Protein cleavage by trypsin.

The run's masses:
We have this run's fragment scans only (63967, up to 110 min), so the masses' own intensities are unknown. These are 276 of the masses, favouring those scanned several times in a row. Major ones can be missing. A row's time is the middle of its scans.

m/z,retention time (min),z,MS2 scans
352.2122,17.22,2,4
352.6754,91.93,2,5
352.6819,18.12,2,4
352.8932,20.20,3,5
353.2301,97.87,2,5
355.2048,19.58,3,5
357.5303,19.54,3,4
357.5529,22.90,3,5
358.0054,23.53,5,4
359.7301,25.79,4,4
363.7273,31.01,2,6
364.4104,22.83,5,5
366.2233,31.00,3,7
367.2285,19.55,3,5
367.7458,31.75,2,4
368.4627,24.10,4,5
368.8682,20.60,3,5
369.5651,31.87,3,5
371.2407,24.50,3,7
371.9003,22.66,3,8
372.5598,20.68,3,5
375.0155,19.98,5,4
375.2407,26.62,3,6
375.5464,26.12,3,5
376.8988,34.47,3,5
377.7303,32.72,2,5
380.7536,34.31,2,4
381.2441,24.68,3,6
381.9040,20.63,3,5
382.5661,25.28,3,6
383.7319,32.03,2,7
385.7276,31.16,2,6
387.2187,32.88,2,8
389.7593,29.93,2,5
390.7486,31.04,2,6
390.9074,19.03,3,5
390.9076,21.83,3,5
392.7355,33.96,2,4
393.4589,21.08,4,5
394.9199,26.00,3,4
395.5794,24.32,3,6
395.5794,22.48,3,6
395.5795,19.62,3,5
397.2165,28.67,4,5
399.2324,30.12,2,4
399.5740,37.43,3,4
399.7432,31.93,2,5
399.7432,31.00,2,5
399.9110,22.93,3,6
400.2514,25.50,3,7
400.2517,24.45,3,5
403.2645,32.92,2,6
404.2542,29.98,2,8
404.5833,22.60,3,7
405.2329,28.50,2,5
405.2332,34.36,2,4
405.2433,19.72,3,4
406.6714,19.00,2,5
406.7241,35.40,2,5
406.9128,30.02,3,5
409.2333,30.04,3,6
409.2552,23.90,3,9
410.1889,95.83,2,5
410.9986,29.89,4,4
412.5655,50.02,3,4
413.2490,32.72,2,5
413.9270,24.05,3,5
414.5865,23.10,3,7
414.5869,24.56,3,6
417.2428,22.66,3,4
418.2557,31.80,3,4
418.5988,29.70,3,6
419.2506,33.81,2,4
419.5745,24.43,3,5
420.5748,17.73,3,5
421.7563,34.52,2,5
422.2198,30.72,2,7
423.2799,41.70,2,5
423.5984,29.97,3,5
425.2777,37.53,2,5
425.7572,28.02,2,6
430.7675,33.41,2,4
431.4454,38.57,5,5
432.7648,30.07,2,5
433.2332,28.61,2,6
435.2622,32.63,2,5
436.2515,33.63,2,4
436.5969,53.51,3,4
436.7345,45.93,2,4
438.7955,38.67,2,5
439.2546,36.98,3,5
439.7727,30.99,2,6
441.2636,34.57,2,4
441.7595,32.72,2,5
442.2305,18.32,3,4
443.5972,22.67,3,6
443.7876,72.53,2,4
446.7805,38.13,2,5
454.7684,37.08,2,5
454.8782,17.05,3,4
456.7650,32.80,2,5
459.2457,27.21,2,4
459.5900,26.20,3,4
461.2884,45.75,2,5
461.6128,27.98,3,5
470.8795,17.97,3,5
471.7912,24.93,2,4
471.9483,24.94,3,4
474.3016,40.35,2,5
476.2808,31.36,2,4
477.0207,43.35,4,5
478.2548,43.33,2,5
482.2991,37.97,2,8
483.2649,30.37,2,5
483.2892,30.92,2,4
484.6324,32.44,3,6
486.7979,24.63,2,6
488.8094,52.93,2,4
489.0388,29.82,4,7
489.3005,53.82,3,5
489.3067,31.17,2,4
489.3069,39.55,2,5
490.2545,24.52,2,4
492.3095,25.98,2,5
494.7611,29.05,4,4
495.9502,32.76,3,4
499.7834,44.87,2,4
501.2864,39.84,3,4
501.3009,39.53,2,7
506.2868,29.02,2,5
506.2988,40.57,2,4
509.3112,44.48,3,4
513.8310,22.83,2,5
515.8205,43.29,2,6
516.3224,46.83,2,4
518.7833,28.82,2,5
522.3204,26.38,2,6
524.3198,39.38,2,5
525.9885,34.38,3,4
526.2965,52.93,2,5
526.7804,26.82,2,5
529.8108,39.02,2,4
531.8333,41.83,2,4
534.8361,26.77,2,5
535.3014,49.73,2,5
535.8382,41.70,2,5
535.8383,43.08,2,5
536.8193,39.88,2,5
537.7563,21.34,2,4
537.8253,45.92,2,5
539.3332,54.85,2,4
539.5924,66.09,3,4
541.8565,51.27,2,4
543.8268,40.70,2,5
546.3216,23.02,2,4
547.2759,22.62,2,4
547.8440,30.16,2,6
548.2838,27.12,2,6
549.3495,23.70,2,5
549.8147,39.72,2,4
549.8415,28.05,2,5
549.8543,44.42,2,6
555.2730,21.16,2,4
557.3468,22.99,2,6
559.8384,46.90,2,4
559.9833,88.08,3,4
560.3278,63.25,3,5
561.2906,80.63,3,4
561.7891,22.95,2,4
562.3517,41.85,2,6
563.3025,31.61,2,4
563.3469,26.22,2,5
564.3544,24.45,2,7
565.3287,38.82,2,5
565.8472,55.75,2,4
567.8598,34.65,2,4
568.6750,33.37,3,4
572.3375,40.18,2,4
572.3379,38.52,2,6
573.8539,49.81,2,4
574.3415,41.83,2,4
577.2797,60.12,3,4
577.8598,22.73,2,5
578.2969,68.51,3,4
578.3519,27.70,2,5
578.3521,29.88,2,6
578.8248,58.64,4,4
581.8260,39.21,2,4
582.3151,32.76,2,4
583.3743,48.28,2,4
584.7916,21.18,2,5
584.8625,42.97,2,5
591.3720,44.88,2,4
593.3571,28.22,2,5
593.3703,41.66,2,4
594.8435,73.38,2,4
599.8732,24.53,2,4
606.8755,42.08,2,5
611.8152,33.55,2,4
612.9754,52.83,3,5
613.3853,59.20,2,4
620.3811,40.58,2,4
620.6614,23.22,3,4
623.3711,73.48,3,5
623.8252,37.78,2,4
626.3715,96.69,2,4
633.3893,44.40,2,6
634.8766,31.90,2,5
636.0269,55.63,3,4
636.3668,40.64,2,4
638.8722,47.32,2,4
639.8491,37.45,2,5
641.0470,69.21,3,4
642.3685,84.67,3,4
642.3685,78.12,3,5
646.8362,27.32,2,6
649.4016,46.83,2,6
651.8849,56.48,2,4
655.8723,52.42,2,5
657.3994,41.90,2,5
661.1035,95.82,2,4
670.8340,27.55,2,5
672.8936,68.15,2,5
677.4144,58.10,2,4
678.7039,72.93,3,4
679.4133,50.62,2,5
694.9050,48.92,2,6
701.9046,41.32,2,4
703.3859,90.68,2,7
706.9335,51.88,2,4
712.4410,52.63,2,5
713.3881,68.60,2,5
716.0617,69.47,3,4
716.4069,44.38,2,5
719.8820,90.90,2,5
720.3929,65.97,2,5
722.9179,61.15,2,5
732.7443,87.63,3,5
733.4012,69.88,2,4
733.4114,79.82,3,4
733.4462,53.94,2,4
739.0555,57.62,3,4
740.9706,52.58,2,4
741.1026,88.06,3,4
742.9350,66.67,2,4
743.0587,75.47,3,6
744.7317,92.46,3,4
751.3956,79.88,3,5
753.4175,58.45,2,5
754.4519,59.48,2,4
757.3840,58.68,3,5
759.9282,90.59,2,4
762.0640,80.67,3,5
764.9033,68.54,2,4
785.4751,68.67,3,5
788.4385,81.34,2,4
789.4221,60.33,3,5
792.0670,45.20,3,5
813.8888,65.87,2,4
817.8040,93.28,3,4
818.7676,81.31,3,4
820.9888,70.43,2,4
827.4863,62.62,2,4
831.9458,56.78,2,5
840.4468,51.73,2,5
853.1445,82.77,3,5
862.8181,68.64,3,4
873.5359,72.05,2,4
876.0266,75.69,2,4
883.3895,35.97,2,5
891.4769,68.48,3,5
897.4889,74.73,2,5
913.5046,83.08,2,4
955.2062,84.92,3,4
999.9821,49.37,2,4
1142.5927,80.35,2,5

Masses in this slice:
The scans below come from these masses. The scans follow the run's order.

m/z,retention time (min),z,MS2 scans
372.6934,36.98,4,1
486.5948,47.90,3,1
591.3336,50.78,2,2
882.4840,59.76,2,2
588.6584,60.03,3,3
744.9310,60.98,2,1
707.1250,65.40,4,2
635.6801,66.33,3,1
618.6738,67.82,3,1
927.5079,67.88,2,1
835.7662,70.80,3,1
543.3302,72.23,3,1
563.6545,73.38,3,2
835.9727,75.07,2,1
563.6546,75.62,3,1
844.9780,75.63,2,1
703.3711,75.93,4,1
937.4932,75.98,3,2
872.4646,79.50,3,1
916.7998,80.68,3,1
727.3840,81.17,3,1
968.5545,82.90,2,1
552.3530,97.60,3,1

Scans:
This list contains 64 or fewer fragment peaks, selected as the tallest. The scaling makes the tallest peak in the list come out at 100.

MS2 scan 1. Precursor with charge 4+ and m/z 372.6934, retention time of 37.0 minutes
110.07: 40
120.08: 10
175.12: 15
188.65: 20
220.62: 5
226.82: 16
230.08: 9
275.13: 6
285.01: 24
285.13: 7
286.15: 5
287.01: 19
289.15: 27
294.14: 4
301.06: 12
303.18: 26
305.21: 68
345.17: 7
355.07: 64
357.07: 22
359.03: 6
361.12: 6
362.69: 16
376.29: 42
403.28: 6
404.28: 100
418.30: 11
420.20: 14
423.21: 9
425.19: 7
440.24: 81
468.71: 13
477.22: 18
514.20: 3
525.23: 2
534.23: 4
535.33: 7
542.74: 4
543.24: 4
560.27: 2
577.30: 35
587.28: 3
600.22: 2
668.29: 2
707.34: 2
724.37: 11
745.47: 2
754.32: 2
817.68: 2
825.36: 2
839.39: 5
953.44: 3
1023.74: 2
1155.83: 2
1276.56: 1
Fragment annotation: y1 +R = 175.12; y2 +Q = 303.18; y3 +H = 440.24; y3^2 = 220.62; y4 +H = 577.30; y4^2 = 289.15; y5 +F = 724.37; y5^2 = 362.69; y6 +D = 839.39; y6^2 = 420.20; y7 +N = 953.44; y7^2 = 477.22; y8^2 +M = 542.74; b1 +[+304.2071]-V = 404.28; b2 +M = 535.33; y2-17 = 286.15; y3-17 = 423.21; y4-17 = 560.27; y5-17 = 707.34; y7-17^2 = 468.71; y8-17^2 = 534.23; a1 = 376.29; internal ND = 230.08; internal HH = 275.13; internal FH = 285.13; internal MND = 361.12; internal NDFH = 514.20; imm(H) = 110.07; imm(F) = 120.08; intact tag = 305.21; y8^2 M+1 = 543.24
Best hit: [+304.2071]-VMNDFHHQR
Match probability: 99%

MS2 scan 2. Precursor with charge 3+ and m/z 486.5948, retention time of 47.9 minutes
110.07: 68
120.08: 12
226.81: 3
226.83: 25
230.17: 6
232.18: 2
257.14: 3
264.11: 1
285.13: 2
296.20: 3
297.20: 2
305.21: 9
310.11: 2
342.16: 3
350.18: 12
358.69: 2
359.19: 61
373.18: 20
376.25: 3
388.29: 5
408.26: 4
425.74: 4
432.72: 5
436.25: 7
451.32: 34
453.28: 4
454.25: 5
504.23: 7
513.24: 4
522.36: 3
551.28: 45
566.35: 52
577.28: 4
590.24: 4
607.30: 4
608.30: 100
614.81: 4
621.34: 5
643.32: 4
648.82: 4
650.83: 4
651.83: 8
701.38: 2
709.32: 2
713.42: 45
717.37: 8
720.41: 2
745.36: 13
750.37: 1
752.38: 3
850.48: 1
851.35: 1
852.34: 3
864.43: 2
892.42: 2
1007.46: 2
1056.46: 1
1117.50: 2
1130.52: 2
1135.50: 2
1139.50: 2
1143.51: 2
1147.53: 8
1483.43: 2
Fragment annotation: y1 +K[+304.2071] = 451.32; y2 +D = 566.35; y3 +F = 713.42; y4^2 +H = 425.74; y5^2 +G = 454.25; b1 +[+304.2071]-M = 436.25; b2 +D = 551.28; b3 +G = 608.30; b4 +H = 745.36; b4^2 = 373.18; b6 +FD = 1007.46; b6^2 = 504.23; a1 = 408.26; a4 = 717.37; internal HF-28 = 257.14; internal HF = 285.13; internal DGH = 310.11; internal GHF = 342.16; imm(H) = 110.07; imm(F) = 120.08; intact tag = 305.21
Best hit: [+304.2071]-MDGHFDK[+304.2071]
Match probability: 99%

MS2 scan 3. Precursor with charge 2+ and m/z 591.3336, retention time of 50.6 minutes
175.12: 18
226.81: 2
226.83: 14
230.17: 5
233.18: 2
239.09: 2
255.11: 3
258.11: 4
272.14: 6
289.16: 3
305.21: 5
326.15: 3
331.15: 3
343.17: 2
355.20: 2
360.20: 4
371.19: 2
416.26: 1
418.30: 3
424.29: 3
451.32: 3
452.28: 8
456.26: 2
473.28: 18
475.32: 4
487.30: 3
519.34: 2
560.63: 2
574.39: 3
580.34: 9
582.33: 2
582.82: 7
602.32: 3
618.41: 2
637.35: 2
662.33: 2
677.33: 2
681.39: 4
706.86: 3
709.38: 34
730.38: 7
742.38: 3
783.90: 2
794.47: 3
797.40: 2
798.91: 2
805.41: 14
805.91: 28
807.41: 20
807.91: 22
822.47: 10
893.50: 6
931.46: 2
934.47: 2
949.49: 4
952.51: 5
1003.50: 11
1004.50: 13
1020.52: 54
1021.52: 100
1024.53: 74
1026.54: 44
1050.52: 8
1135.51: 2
Fragment annotation: y1 +R = 175.12; y2 +N = 289.16; y3 +A = 360.20; y4 +I = 473.28; y5 +E = 602.32; y6 +Q = 730.38; b1 +[+304.2071]-F = 452.28; b2 +Q = 580.34; b3 +E = 709.38; b4 +I = 822.47; b5 +A = 893.50; y2-17 = 272.14; y3-17 = 343.17; y4-17 = 456.26; a1 = 424.29; a3 = 681.39; a4 = 794.47; prec-18^2 = 582.33; prec-17^2 = 582.82; internal QEI = 371.19; intact tag = 305.21
Best hit: [+304.2071]-FQEIANR
Match probability: 99%

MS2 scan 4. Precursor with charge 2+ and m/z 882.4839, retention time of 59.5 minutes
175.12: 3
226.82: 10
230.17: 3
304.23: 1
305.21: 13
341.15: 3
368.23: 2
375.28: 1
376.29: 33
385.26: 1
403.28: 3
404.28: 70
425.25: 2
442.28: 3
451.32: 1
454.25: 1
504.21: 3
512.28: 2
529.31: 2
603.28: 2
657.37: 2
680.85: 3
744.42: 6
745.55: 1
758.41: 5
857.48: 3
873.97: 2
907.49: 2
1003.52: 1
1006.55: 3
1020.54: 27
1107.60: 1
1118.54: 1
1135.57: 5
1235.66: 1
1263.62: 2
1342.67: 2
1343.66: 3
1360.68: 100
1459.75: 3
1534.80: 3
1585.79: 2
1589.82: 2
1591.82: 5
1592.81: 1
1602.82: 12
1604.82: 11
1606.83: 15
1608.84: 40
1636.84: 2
Fragment annotation: y1 +R = 175.12; y3 +PL = 385.26; y4 +G = 442.28; y5 +S = 529.31; y6 +Q = 657.37; y7 +T = 758.41; y8 +V = 857.48; y9 +Y = 1020.54; y10 +D = 1135.57; y11 +Q = 1263.62; y12 +P = 1360.68; y12^2 = 680.85; b1 +[+304.2071]-V = 404.28; b4 +PQD = 744.42; b5 +Y = 907.49; b6 +V = 1006.55; b7 +T = 1107.60; b8 +Q = 1235.66; y3-17 = 368.23; y4-17 = 425.25; y5-17 = 512.28; y9-17 = 1003.52; y10-17 = 1118.54; y12-18 = 1342.67; y12-17 = 1343.66; a1 = 376.29; prec-17^2 = 873.97; internal PQD = 341.15; internal PQDY = 504.21; internal PQDYV = 603.28; intact tag = 305.21
Best hit: [+304.2071]-VPQDYVTQSGPLR
Match probability: 99%

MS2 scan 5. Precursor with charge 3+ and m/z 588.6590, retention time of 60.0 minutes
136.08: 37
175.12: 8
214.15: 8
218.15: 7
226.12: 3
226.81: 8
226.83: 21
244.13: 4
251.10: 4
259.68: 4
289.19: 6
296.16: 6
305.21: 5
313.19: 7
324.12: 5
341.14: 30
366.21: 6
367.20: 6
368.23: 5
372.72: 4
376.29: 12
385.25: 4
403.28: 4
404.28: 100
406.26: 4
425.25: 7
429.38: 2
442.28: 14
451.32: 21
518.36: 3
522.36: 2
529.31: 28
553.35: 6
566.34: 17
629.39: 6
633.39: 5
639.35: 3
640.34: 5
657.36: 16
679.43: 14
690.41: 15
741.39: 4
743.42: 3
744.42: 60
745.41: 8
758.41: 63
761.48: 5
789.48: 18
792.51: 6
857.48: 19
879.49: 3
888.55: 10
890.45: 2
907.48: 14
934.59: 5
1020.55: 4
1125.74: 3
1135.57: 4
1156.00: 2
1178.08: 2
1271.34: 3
Same neutral mass as scan 4, in a different charge state. The peaks in common include scan 4's y3, y4, y5, y6, y7, y8, y9 and y10.
Fragment annotation: y1 +R = 175.12; y3 +PL = 385.25; y4 +G = 442.28; y5 +S = 529.31; y6 +Q = 657.36; y7 +T = 758.41; y8 +V = 857.48; y9 +Y = 1020.55; y10 +D = 1135.57; b1 +[+304.2071]-V = 404.28; b3 +PQ = 629.39; b4 +D = 744.42; b5 +Y = 907.48; y3-17 = 368.23; y4-17 = 425.25; y6-18 = 639.35; y6-17 = 640.34; y7-17 = 741.39; b5-17 = 890.45; a1 = 376.29; a5 = 879.49; internal PQ = 226.12; internal PQD = 341.14; imm(Y) = 136.08; intact tag = 305.21
Best hit: [+304.2071]-VPQDYVTQSGPLR
Match probability: 99%

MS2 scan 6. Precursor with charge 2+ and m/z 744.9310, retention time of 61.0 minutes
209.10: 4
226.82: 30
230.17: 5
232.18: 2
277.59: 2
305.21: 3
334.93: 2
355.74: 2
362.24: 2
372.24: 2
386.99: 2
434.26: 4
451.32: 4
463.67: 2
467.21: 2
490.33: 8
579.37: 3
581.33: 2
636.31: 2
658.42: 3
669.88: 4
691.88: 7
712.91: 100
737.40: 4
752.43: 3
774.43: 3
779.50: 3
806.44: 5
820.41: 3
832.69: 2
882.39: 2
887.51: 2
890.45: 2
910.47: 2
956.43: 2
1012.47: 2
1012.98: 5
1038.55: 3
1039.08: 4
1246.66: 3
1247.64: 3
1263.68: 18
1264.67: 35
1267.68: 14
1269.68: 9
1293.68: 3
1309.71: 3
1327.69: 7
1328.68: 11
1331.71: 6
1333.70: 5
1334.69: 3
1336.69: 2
Fragment annotation: y1 +K[+304.2071] = 451.32; y3 +GA = 579.37; y5 +SL = 779.50; b1 +[+304.2071]-E = 434.26; b2 +F = 581.33; b5 +ESL = 910.47; b7 +GA = 1038.55; intact tag = 305.21
Best hit: [+304.2071]-EFESLGAK[+304.2071]
Match probability: 35%

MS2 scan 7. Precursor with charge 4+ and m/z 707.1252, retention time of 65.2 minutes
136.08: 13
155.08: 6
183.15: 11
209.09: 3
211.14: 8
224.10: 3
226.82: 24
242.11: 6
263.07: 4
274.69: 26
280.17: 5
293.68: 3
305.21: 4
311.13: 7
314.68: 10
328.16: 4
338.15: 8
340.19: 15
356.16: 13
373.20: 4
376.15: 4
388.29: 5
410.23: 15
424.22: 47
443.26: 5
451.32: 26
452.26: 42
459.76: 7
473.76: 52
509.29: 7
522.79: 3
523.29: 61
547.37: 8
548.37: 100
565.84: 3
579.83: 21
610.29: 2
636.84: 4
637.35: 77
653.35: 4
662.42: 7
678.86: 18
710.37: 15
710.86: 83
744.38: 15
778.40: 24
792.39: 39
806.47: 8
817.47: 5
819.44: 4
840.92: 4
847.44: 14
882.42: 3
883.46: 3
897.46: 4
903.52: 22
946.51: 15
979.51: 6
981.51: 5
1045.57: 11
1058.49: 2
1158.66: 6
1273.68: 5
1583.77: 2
Fragment annotation: y1 +K[+304.2071] = 451.32; y2 +P = 548.37; y2^2 = 274.69; y3 +N = 662.42; y5 +GS = 806.47; y6 +P = 903.52; y6^2 = 452.26; b3 +[+304.2071]-GQY = 653.35; b4 +G = 710.37; b5 +H = 847.44; b5^2 = 424.22; b6 +V = 946.51; b6^2 = 473.76; b7 +V = 1045.57; b7^2 = 523.29; b8 +I = 1158.66; b8^2 = 579.83; b9 +D = 1273.68; b9^2 = 637.35; b10^2 +M[+15.9949] = 710.86; b11 +Y = 1583.77; b11^2 = 792.39; b12^2 +P = 840.92; b13^2 +L = 897.46; y6-18^2 = 443.26; y15-17^2 = 981.51; a5 = 819.44; internal PG = 155.08; internal PL-28 = 183.15; internal PL = 211.14; internal PGS-18 = 224.10; internal PGS = 242.11; internal DM[+15.9949] = 263.07; internal PLE = 340.19; internal PGSN = 356.16; internal IDM[+15.9949] = 376.15; imm(Y) = 136.08; intact tag = 305.21
Best hit: [+304.2071]-GQYGHVVIDM[+15.9949]YPLEPGSNPK[+304.2071]
Match probability: 99%

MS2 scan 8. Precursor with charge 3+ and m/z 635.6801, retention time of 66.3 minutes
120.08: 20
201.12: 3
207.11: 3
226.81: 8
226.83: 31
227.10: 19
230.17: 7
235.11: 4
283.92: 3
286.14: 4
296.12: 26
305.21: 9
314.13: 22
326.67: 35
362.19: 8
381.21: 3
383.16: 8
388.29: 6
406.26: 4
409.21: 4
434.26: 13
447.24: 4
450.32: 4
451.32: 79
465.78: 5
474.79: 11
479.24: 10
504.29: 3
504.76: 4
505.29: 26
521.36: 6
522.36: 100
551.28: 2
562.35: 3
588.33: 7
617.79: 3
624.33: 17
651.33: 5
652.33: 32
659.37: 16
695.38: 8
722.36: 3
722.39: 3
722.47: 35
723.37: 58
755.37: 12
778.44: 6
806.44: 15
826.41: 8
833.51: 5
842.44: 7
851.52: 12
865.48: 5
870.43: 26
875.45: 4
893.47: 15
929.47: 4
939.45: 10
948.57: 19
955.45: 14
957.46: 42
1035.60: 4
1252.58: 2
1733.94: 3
Fragment annotation: y1 +K[+304.2071] = 451.32; y2 +A = 522.36; y4 +SL = 722.47; y5 +E = 851.52; y6 +P = 948.57; y6^2 = 474.79; y7 +S = 1035.60; b1 +[+304.2071]-E = 434.26; b2 +A = 505.29; b3 +M[+15.9949] = 652.33; b4 +A = 723.37; b5 +F = 870.43; b6 +S = 957.46; y5-18 = 833.51; y6-18^2 = 465.78; b3-64 = 588.33; b4-64 = 659.37; b5-64 = 806.44; b6-64 = 893.47; b6-18 = 939.45; b9-18 = 1252.58; a1 = 406.26; a3 = 624.33; a4 = 695.38; a5 = 842.44; a6 = 929.47; internal SL = 201.12; internal FS-28 = 207.11; internal PE = 227.10; internal FS = 235.11; internal SPE-18 = 296.12; internal SPE = 314.13; imm(F) = 120.08; intact tag = 305.21
Best hit: [+304.2071]-EAM[+15.9949]AFSPESLAK[+304.2071]
Match probability: 99%

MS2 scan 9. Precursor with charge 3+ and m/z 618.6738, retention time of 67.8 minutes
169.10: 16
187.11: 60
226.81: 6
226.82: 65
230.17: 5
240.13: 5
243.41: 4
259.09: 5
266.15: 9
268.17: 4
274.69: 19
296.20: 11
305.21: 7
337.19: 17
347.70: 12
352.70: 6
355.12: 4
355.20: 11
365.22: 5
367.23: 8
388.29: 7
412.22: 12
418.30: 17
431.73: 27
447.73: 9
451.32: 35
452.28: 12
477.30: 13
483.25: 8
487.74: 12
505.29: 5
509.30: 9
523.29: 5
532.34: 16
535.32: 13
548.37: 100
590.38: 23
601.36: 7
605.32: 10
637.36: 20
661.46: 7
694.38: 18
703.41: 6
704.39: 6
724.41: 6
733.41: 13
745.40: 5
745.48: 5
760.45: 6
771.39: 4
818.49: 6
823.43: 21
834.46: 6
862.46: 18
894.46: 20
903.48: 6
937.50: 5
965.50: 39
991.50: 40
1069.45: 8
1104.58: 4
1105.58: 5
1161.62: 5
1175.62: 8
Fragment annotation: y2 +PA = 187.11; y4 +PA = 355.20; y6 +PA = 523.29; b1 +[+304.2071]-F = 452.28; b2 +G = 509.30; b3 +Q = 637.36; b4 +G = 694.38; b5 +E = 823.43; b6 +A = 894.46; b7 +A = 965.50; b9 +PV = 1161.62; y2-18 = 169.10; y3-18 = 240.13; y4-18 = 337.19; a7 = 937.50; internal PAP = 266.15; internal APV = 268.17; internal PVV = 296.20; internal APVV = 367.23; internal PVVAPA = 535.32; intact tag = 305.21
Best hit: [+304.2071]-FGQGEAAPVVAPAPAPA
Match probability: 99%

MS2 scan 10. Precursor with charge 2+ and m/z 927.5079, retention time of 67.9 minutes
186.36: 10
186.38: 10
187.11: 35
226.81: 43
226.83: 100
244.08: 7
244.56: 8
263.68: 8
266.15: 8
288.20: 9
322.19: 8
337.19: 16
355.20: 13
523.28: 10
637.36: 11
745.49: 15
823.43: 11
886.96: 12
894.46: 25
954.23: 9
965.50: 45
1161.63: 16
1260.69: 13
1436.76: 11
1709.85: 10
Same neutral mass as scan 9, in a different charge state and at about the same time. Shared peaks include that scan's b3, b5, b6, b7, b9, y2, y4 and y6.
Fragment annotation: y2 +PA = 187.11; y4 +PA = 355.20; y6 +PA = 523.28; b3 +[+304.2071]-FGQ = 637.36; b5 +GE = 823.43; b6 +A = 894.46; b7 +A = 965.50; b9 +PV = 1161.63; b10 +V = 1260.69; y4-18 = 337.19; internal PAP = 266.15
Best hit: [+304.2071]-FGQGEAAPVVAPAPAPA
Match probability: 99%

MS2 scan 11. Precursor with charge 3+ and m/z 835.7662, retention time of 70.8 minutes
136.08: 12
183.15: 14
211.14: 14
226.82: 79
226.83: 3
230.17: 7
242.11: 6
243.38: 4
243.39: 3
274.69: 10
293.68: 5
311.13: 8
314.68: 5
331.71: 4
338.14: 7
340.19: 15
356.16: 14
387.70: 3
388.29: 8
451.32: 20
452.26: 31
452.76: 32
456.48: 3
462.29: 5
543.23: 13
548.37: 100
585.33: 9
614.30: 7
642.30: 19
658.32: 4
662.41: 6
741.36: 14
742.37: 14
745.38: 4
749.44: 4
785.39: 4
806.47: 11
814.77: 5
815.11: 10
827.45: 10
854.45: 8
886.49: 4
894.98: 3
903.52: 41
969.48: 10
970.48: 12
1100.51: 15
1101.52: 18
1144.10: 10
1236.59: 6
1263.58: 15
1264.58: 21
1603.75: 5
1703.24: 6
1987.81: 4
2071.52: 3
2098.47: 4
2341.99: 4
Relative to scan 7, the neutral mass is about 320.19 Da lighter. Shared peaks include scan 7's y1, y2, y2^2, y3, y5, y6 and y6^2. Shifted by that mass: scan 7's b11 to 1263.58.
Fragment annotation: y1 +K[+304.2071] = 451.32; y2 +P = 548.37; y2^2 = 274.69; y3 +N = 662.41; y3^2 = 331.71; y4 +S = 749.44; y5 +G = 806.47; y6 +P = 903.52; y6^2 = 452.26; b5 = 543.23; b6 +V = 642.30; b7 +V = 741.36; b8 +I = 854.45; b9 +D = 969.48; b10 +M = 1100.51; b11 +Y = 1263.58; y6-17 = 886.49; a6 = 614.30; internal PL-28 = 183.15; internal PL = 211.14; internal PGS = 242.11; internal PLE = 340.19; internal PGSN = 356.16; imm(Y) = 136.08; y6^2 M+1 = 452.76; b9 M+1 = 970.48; b10 M+1 = 1101.52; b11 M+1 = 1264.58
Best hit: GQYGHVVIDMYPLEPGSNPK[+304.2071]
Match probability: 99%

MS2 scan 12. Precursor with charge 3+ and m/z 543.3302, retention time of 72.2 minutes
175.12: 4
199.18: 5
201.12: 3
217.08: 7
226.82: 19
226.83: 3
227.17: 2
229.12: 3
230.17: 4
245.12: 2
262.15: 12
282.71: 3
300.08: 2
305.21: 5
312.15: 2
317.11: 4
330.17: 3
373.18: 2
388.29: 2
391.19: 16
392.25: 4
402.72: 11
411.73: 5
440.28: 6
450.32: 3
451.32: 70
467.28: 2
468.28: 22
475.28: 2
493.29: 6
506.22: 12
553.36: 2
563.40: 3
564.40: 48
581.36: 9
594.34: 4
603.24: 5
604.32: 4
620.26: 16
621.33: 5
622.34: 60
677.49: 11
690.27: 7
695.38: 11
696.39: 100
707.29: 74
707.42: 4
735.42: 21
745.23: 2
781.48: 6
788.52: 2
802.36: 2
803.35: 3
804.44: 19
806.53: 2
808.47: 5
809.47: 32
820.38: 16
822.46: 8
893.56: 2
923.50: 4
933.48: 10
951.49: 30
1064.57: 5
Fragment annotation: y1 +K[+304.2071] = 451.32; y2 +I = 564.40; y2^2 = 282.71; y3 +L = 677.49; y4 +E = 806.53; y5 +S = 893.56; b1 +[+304.2071]-S = 392.25; b2 +T = 493.29; b3 +E = 622.34; b4 +I = 735.42; b5 +S = 822.46; b6 +E = 951.49; b7 +L = 1064.57; y4-18 = 788.52; b2-18 = 475.28; b3-18 = 604.32; b5-18 = 804.44; b6-18 = 933.48; a3 = 594.34; a4 = 707.42; a6 = 923.50; internal LI-28 = 199.18; internal IS = 201.12; internal SE = 217.08; internal LI = 227.17; internal EIS-18 = 312.15; internal EIS = 330.17; intact tag = 305.21
Best hit: [+304.2071]-STEISELIK[+304.2071]
Match probability: 99%

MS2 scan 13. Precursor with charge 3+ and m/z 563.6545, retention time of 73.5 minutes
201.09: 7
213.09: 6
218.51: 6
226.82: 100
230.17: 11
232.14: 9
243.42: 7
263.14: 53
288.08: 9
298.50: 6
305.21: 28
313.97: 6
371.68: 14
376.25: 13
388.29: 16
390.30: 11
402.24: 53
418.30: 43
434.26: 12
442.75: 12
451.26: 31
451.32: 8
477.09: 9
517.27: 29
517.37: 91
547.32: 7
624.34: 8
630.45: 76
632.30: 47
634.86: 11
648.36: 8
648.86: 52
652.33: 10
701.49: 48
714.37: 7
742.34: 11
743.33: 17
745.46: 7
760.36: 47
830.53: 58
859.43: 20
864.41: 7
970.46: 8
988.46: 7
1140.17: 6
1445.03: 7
Fragment annotation: y2 +GR = 232.14; y4 +GI = 402.24; y5 +N[+0.9840] = 517.27; y6 +D = 632.30; y7 +Q = 760.36; y8 +V = 859.43; b1 +[+304.2071]-I = 418.30; b2 +V = 517.37; b3 +L = 630.45; b4 +A = 701.49; b5 +E = 830.53; y7-18 = 742.34; y7-17 = 743.33; y7-18^2 = 371.68; y9-18 = 970.46; a1 = 390.30; internal AE = 201.09; internal DN[+0.9840]G = 288.08; intact tag = 305.21
Best hit: [+304.2071]-IVLAEVQDN[+0.9840]GIGR
Match probability: 99%

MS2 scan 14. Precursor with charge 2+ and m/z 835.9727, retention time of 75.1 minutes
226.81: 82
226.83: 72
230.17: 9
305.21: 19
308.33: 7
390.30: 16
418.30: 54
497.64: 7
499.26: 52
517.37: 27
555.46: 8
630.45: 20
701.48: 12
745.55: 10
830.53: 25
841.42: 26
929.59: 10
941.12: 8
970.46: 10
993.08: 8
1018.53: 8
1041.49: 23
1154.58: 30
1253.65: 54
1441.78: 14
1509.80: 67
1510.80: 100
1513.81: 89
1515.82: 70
Against scan 13, the neutral mass is about 18.01 Da lighter. Shared peaks include that scan's b1, b2, b3, b4 and b5. Moved by the same mass: scan 13's y5 to 499.26, y8 to 841.42.
Fragment annotation: y5 = 499.26; y8 +VQD = 841.42; y9 +E = 970.46; y10 +A = 1041.49; y11 +L = 1154.58; y12 +V = 1253.65; b1 +[+304.2071]-I = 418.30; b2 +V = 517.37; b3 +L = 630.45; b4 +A = 701.48; b5 +E = 830.53; b6 +V = 929.59; a1 = 390.30; intact tag = 305.21
Best hit: [+304.2071]-IVLAEVQDN[-17.0265]GIGR
Match probability: 65%

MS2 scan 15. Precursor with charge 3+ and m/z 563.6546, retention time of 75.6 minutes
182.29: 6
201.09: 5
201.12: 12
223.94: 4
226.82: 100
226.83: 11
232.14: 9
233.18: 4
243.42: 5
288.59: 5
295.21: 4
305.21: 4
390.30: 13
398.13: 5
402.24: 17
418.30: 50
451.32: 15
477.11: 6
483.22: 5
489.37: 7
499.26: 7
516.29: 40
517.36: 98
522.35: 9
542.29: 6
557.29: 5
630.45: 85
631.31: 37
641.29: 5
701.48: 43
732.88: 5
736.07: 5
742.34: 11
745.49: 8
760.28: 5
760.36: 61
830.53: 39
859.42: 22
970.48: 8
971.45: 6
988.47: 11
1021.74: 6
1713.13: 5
The same precursor as scan 13, but 2 min later. A modification may sit on another residue here, which would move the fragments between the two sites. Recurring here: scan 13's b2, b3, b4, b5, y2, y4, y7 and y8.
Fragment annotation: y2 +GR = 232.14; y4 +GI = 402.24; y5 +N = 516.29; y6 +D = 631.31; y7 +Q[+0.9840] = 760.36; y8 +V = 859.42; y9 +E = 988.47; b1 +[+304.2071]-I = 418.30; b2 +V = 517.36; b3 +L = 630.45; b4 +A = 701.48; b5 +E = 830.53; y5-17 = 499.26; y7-18 = 742.34; a1 = 390.30; a2 = 489.37; internal AE = 201.09; intact tag = 305.21
Best hit: [+304.2071]-IVLAEVQ[+0.9840]DNGIGR
Match probability: 99%

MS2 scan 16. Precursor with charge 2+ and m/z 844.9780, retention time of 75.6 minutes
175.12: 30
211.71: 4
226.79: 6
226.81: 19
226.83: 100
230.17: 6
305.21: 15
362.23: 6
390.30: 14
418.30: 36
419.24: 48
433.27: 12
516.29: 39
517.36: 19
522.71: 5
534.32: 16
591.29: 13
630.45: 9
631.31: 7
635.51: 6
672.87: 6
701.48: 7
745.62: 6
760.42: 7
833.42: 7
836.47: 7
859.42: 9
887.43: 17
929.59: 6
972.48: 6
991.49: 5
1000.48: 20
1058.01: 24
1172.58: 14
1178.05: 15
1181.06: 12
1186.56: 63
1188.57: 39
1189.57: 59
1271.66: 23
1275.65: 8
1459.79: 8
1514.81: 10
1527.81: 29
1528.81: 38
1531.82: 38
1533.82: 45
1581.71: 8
The same neutral mass as scan 13, at another charge, but 2 min later. A modification may sit on another residue here, which would move the fragments between the two sites. The peaks in common include scan 13's b1, b2, b3, b4 and y8.
Fragment annotation: y1 +R = 175.12; y5 = 516.29; y6 +D = 631.31; y8 +VQ[+0.9840] = 859.42; y11 +LAE = 1172.58; y12 +V = 1271.66; b1 +[+304.2071]-I = 418.30; b2 +V = 517.36; b3 +L = 630.45; b4 +A = 701.48; b6 +EV = 929.59; a1 = 390.30; prec-17^2 = 836.47; intact tag = 305.21
Best hit: [+304.2071]-IVLAEVQ[+0.9840]DNGIGR
Match probability: 99%

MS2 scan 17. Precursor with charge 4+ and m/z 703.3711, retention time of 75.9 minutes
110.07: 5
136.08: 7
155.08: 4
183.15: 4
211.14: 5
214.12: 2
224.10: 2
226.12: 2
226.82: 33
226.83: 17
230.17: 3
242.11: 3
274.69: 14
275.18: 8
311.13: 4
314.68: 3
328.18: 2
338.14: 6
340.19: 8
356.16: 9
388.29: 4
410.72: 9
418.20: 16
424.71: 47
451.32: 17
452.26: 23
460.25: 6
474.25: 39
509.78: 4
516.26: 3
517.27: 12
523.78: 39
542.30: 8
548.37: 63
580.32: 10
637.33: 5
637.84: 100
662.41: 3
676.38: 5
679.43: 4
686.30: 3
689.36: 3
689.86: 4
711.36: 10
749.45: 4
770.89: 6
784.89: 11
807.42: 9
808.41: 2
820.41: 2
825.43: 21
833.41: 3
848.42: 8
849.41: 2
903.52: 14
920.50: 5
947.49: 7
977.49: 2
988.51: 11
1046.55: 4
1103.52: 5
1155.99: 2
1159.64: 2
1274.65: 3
Against scan 11, the neutral mass is about 305.18 Da heavier. The peaks in common include scan 11's y1, y2, y2^2, y3, y4, y6 and y6^2. Shifted by that mass: that scan's b5 to 848.42, b6 to 947.49, b7 to 1046.55, b8 to 1159.64.
Fragment annotation: y1 +K[+304.2071] = 451.32; y2 +P = 548.37; y2^2 = 274.69; y3 +N = 662.41; y4 +S = 749.45; y6 +PG = 903.52; y6^2 = 452.26; b4 = 711.36; b5 +H = 848.42; b5^2 = 424.71; b6 +V = 947.49; b6^2 = 474.25; b7 +V = 1046.55; b7^2 = 523.78; b8 +I = 1159.64; b8^2 = 580.32; b9^2 +D = 637.84; b11^2 +MY = 784.89; b12^2 +P = 833.41; internal PG = 155.08; internal PL-28 = 183.15; internal PL = 211.14; internal PGS-18 = 224.10; internal PGS = 242.11; internal VID = 328.18; internal PLE = 340.19; internal PGSN = 356.16; imm(H) = 110.07; imm(Y) = 136.08
Best hit: [+304.2071]-GQ[+0.9840]YGHVVIDMYPLEPGSNPK[+304.2071]
Match probability: 95%

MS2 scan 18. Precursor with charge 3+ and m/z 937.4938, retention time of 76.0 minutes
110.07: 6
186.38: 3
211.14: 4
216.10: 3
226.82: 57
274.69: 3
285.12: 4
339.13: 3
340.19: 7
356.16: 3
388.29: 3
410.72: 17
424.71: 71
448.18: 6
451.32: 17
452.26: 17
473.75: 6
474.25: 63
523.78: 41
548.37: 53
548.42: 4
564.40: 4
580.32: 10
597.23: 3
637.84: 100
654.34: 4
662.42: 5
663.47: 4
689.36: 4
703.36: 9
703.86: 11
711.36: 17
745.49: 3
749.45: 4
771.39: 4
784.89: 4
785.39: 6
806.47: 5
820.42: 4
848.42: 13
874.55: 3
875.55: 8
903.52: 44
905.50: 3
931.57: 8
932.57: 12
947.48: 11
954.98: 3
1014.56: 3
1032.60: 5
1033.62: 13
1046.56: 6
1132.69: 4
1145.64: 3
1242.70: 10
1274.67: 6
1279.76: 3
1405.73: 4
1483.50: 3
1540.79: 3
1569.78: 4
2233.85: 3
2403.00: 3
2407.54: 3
The same neutral mass as scan 17, in a different charge state and at about the same time. Recurring here: scan 17's b11^2, y1, y2, y2^2, y3, y4, y6 and y6^2.
Fragment annotation: y1 +K[+304.2071] = 451.32; y2 +P = 548.37; y2^2 = 274.69; y3 +N = 662.42; y4 +S = 749.45; y5 +G = 806.47; y6 +P = 903.52; y6^2 = 452.26; y8 +LE = 1145.64; y9 +P = 1242.70; b3 +[+304.2071]-GQ[+0.9840]Y = 654.34; b4 +G = 711.36; b5 +H = 848.42; b5^2 = 424.71; b6 +V = 947.48; b6^2 = 474.25; b7 +V = 1046.56; b7^2 = 523.78; b8^2 +I = 580.32; b9 +D = 1274.67; b9^2 = 637.84; b10^2 +M = 703.36; b11^2 +Y = 784.89; y7-18 = 1014.56; a5 = 820.42; prec^2 = 1405.73; internal PL = 211.14; internal PLE = 340.19; internal PGSN = 356.16; imm(H) = 110.07; b10^2 M+1 = 703.86; b11^2 M+1 = 785.39
Best hit: [+304.2071]-GQ[+0.9840]YGHVVIDMYPLEPGSNPK[+304.2071]
Match probability: 95%

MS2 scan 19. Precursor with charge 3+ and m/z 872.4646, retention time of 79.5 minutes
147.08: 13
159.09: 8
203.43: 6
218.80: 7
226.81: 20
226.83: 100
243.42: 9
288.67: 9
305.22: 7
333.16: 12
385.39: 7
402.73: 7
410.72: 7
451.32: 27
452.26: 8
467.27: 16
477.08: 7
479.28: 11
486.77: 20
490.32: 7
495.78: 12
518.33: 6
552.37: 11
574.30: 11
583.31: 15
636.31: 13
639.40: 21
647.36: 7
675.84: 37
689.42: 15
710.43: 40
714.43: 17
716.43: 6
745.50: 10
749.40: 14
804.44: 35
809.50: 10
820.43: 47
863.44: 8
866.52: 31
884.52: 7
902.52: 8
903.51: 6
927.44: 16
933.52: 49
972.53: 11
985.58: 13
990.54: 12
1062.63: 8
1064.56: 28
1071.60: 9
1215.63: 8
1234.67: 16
Fragment annotation: y1 +Q = 147.08; y2 +W = 333.16; y8 = 1234.67; b2 +[+304.2071]-SS = 479.28; b4 +PL = 689.42; b5 +D = 804.44; b6 +V = 903.51; b7 +S = 990.54; b7-18 = 972.53; b8-18 = 1071.60; imm(W) = 159.09; intact tag = 305.22
Best hit: [+304.2071]-SSPLDVSVYEPK[+304.2071]GEVSWQ
Match probability: 90%

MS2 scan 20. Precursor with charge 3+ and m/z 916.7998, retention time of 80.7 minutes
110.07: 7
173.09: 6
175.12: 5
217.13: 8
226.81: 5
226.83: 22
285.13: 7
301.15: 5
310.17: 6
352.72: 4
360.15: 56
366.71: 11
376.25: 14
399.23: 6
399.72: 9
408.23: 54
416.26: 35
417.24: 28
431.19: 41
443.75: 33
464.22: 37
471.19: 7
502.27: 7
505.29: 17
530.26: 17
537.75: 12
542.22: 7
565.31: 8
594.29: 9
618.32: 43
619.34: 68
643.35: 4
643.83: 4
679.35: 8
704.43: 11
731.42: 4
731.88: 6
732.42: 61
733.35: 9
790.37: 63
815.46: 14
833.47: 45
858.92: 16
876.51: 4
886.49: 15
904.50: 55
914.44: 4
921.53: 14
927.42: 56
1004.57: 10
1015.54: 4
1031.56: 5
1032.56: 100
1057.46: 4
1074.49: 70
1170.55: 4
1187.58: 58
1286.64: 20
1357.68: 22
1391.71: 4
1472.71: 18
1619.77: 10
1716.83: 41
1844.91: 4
Fragment annotation: y1 +R = 175.12; y3 +QL = 416.26; y5 +SD = 618.32; y6 +D = 733.35; y7 +G = 790.37; y8 +H = 927.42; y8^2 = 464.22; y9 +F = 1074.49; y9^2 = 537.75; y10 +I = 1187.58; y10^2 = 594.29; y11 +V = 1286.64; y11^2 = 643.83; y12 +A = 1357.68; y12^2 = 679.35; y13 +D = 1472.71; y14 +F = 1619.77; y15 +P = 1716.83; y15^2 = 858.92; b1 +[+304.2071]-A = 376.25; b2 +E = 505.29; b3 +N = 619.34; b4 +I = 732.42; b5 +T = 833.47; b6 +A = 904.50; b7 +Q = 1032.56; b10 +PFD = 1391.71; y3-17 = 399.23; y5-17^2 = 301.15; y9-17 = 1057.46; y10-17 = 1170.55; y16-17^2 = 914.44; b5-18 = 815.46; b6-18 = 886.49; b7-17 = 1015.54; a4 = 704.43; a6 = 876.51; a7 = 1004.57; internal TA = 173.09; internal FH = 285.13; internal PFD = 360.15; internal PFDA = 431.19; internal PFDAV = 530.26; internal PFDAVI = 643.35; imm(H) = 110.07
Best hit: [+304.2071]-AENITAQPFDAVIFHGDSDQLR
Match probability: 99%

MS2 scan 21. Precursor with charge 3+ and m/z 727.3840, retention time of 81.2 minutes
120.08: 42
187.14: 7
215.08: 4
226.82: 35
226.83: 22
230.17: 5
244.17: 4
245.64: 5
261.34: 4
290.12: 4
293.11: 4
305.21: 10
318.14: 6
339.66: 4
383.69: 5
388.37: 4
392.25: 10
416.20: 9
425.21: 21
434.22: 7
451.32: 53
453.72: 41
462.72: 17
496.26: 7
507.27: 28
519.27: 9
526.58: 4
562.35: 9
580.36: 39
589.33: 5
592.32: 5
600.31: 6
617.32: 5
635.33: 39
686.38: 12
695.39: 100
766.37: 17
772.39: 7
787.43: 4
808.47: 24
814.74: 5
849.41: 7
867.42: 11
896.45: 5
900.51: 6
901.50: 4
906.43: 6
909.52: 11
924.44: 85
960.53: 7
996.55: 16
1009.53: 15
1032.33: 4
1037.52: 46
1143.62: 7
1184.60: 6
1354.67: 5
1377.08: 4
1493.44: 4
Fragment annotation: y1 +K[+304.2071] = 451.32; y2 +E = 580.36; y3 +D = 695.39; y4 +I = 808.47; y5 +T = 909.52; y6 +S = 996.55; y7 +F = 1143.62; b1 +[+304.2071]-S = 392.25; b2 +N[+0.9840] = 507.27; b3 +Q = 635.33; b4 +M = 766.37; b5 +T = 867.42; b6 +G = 924.44; b7 +L = 1037.52; b8 +F = 1184.60; y2-18 = 562.35; b3-18 = 617.32; b5-18 = 849.41; b6-18 = 906.43; b10-18 = 1354.67; a6 = 896.45; a7 = 1009.53; internal MTG = 290.12; imm(F) = 120.08; intact tag = 305.21
Best hit: [+304.2071]-SN[+0.9840]QMTGLFSTIDEK[+304.2071]
Match probability: 98%

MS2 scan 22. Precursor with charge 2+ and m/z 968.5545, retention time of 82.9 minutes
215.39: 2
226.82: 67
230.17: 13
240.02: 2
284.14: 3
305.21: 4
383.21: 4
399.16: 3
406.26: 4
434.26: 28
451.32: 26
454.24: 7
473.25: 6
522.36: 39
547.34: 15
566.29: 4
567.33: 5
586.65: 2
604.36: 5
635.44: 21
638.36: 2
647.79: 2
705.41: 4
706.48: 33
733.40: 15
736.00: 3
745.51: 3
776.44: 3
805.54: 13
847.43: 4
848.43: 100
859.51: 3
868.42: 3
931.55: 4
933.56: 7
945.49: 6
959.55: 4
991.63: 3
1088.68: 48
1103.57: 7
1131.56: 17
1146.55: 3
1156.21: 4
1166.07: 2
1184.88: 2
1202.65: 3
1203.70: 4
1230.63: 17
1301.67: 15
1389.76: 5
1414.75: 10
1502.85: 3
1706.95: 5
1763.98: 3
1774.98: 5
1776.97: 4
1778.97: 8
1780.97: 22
Fragment annotation: y1 +K[+304.2071] = 451.32; y2 +A = 522.36; y3 +I = 635.44; y4 +A = 706.48; y5 +V = 805.54; y6 +W = 991.63; y7 +P = 1088.68; y8 +D = 1203.70; y10 +GE = 1389.76; y11 +L = 1502.85; b1 +[+304.2071]-Q[+0.9840] = 434.26; b2 +L = 547.34; b3 +G = 604.36; b4 +E = 733.40; b5 +D = 848.43; b6 +P = 945.49; b7 +W = 1131.56; b8 +V = 1230.63; b9 +A = 1301.67; b10 +I = 1414.75; a1 = 406.26; a4 = 705.41; a7 = 1103.57; prec-18^2 = 959.55; internal PW = 284.14; internal PWV = 383.21; internal DPW = 399.16; internal PWVA = 454.24; internal PWVAI = 567.33; intact tag = 305.21
Best hit: [+304.2071]-Q[+0.9840]LGEDPWVAIAK[+304.2071]
Match probability: 99%

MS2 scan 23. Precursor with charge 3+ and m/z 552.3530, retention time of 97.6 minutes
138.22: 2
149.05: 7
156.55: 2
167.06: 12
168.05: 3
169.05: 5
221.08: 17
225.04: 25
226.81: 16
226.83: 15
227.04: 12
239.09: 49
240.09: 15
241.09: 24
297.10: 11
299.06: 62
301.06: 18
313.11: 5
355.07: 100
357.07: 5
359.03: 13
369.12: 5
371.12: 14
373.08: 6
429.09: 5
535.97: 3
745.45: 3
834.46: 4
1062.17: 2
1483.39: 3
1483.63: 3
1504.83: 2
Fragment annotation: no ion series assigned
Best hit: no peptide assigned

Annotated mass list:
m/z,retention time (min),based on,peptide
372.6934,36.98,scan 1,[+304.2071]-VMNDFHHQR
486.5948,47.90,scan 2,[+304.2071]-MDGHFDK[+304.2071]
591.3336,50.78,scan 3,[+304.2071]-FQEIANR
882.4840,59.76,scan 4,[+304.2071]-VPQDYVTQSGPLR
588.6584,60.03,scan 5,[+304.2071]-VPQDYVTQSGPLR
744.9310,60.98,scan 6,[+304.2071]-EFESLGAK[+304.2071] (only a guess)
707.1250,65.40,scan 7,[+304.2071]-GQYGHVVIDM[+15.9949]YPLEPGSNPK[+304.2071]
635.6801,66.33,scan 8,[+304.2071]-EAM[+15.9949]AFSPESLAK[+304.2071]
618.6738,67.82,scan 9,[+304.2071]-FGQGEAAPVVAPAPAPA
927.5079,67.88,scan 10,[+304.2071]-FGQGEAAPVVAPAPAPA
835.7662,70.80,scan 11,GQYGHVVIDMYPLEPGSNPK[+304.2071]
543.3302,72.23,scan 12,[+304.2071]-STEISELIK[+304.2071]
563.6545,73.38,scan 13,[+304.2071]-IVLAEVQDN[+0.9840]GIGR
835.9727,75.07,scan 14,[+304.2071]-IVLAEVQDN[-17.0265]GIGR (uncertain)
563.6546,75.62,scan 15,[+304.2071]-IVLAEVQ[+0.9840]DNGIGR
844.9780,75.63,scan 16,[+304.2071]-IVLAEVQ[+0.9840]DNGIGR
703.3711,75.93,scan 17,[+304.2071]-GQ[+0.9840]YGHVVIDMYPLEPGSNPK[+304.2071]
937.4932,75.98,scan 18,[+304.2071]-GQ[+0.9840]YGHVVIDMYPLEPGSNPK[+304.2071]
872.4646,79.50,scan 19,[+304.2071]-SSPLDVSVYEPK[+304.2071]GEVSWQ
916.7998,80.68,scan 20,[+304.2071]-AENITAQPFDAVIFHGDSDQLR
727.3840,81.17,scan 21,[+304.2071]-SN[+0.9840]QMTGLFSTIDEK[+304.2071]
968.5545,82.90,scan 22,[+304.2071]-Q[+0.9840]LGEDPWVAIAK[+304.2071]
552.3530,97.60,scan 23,unknown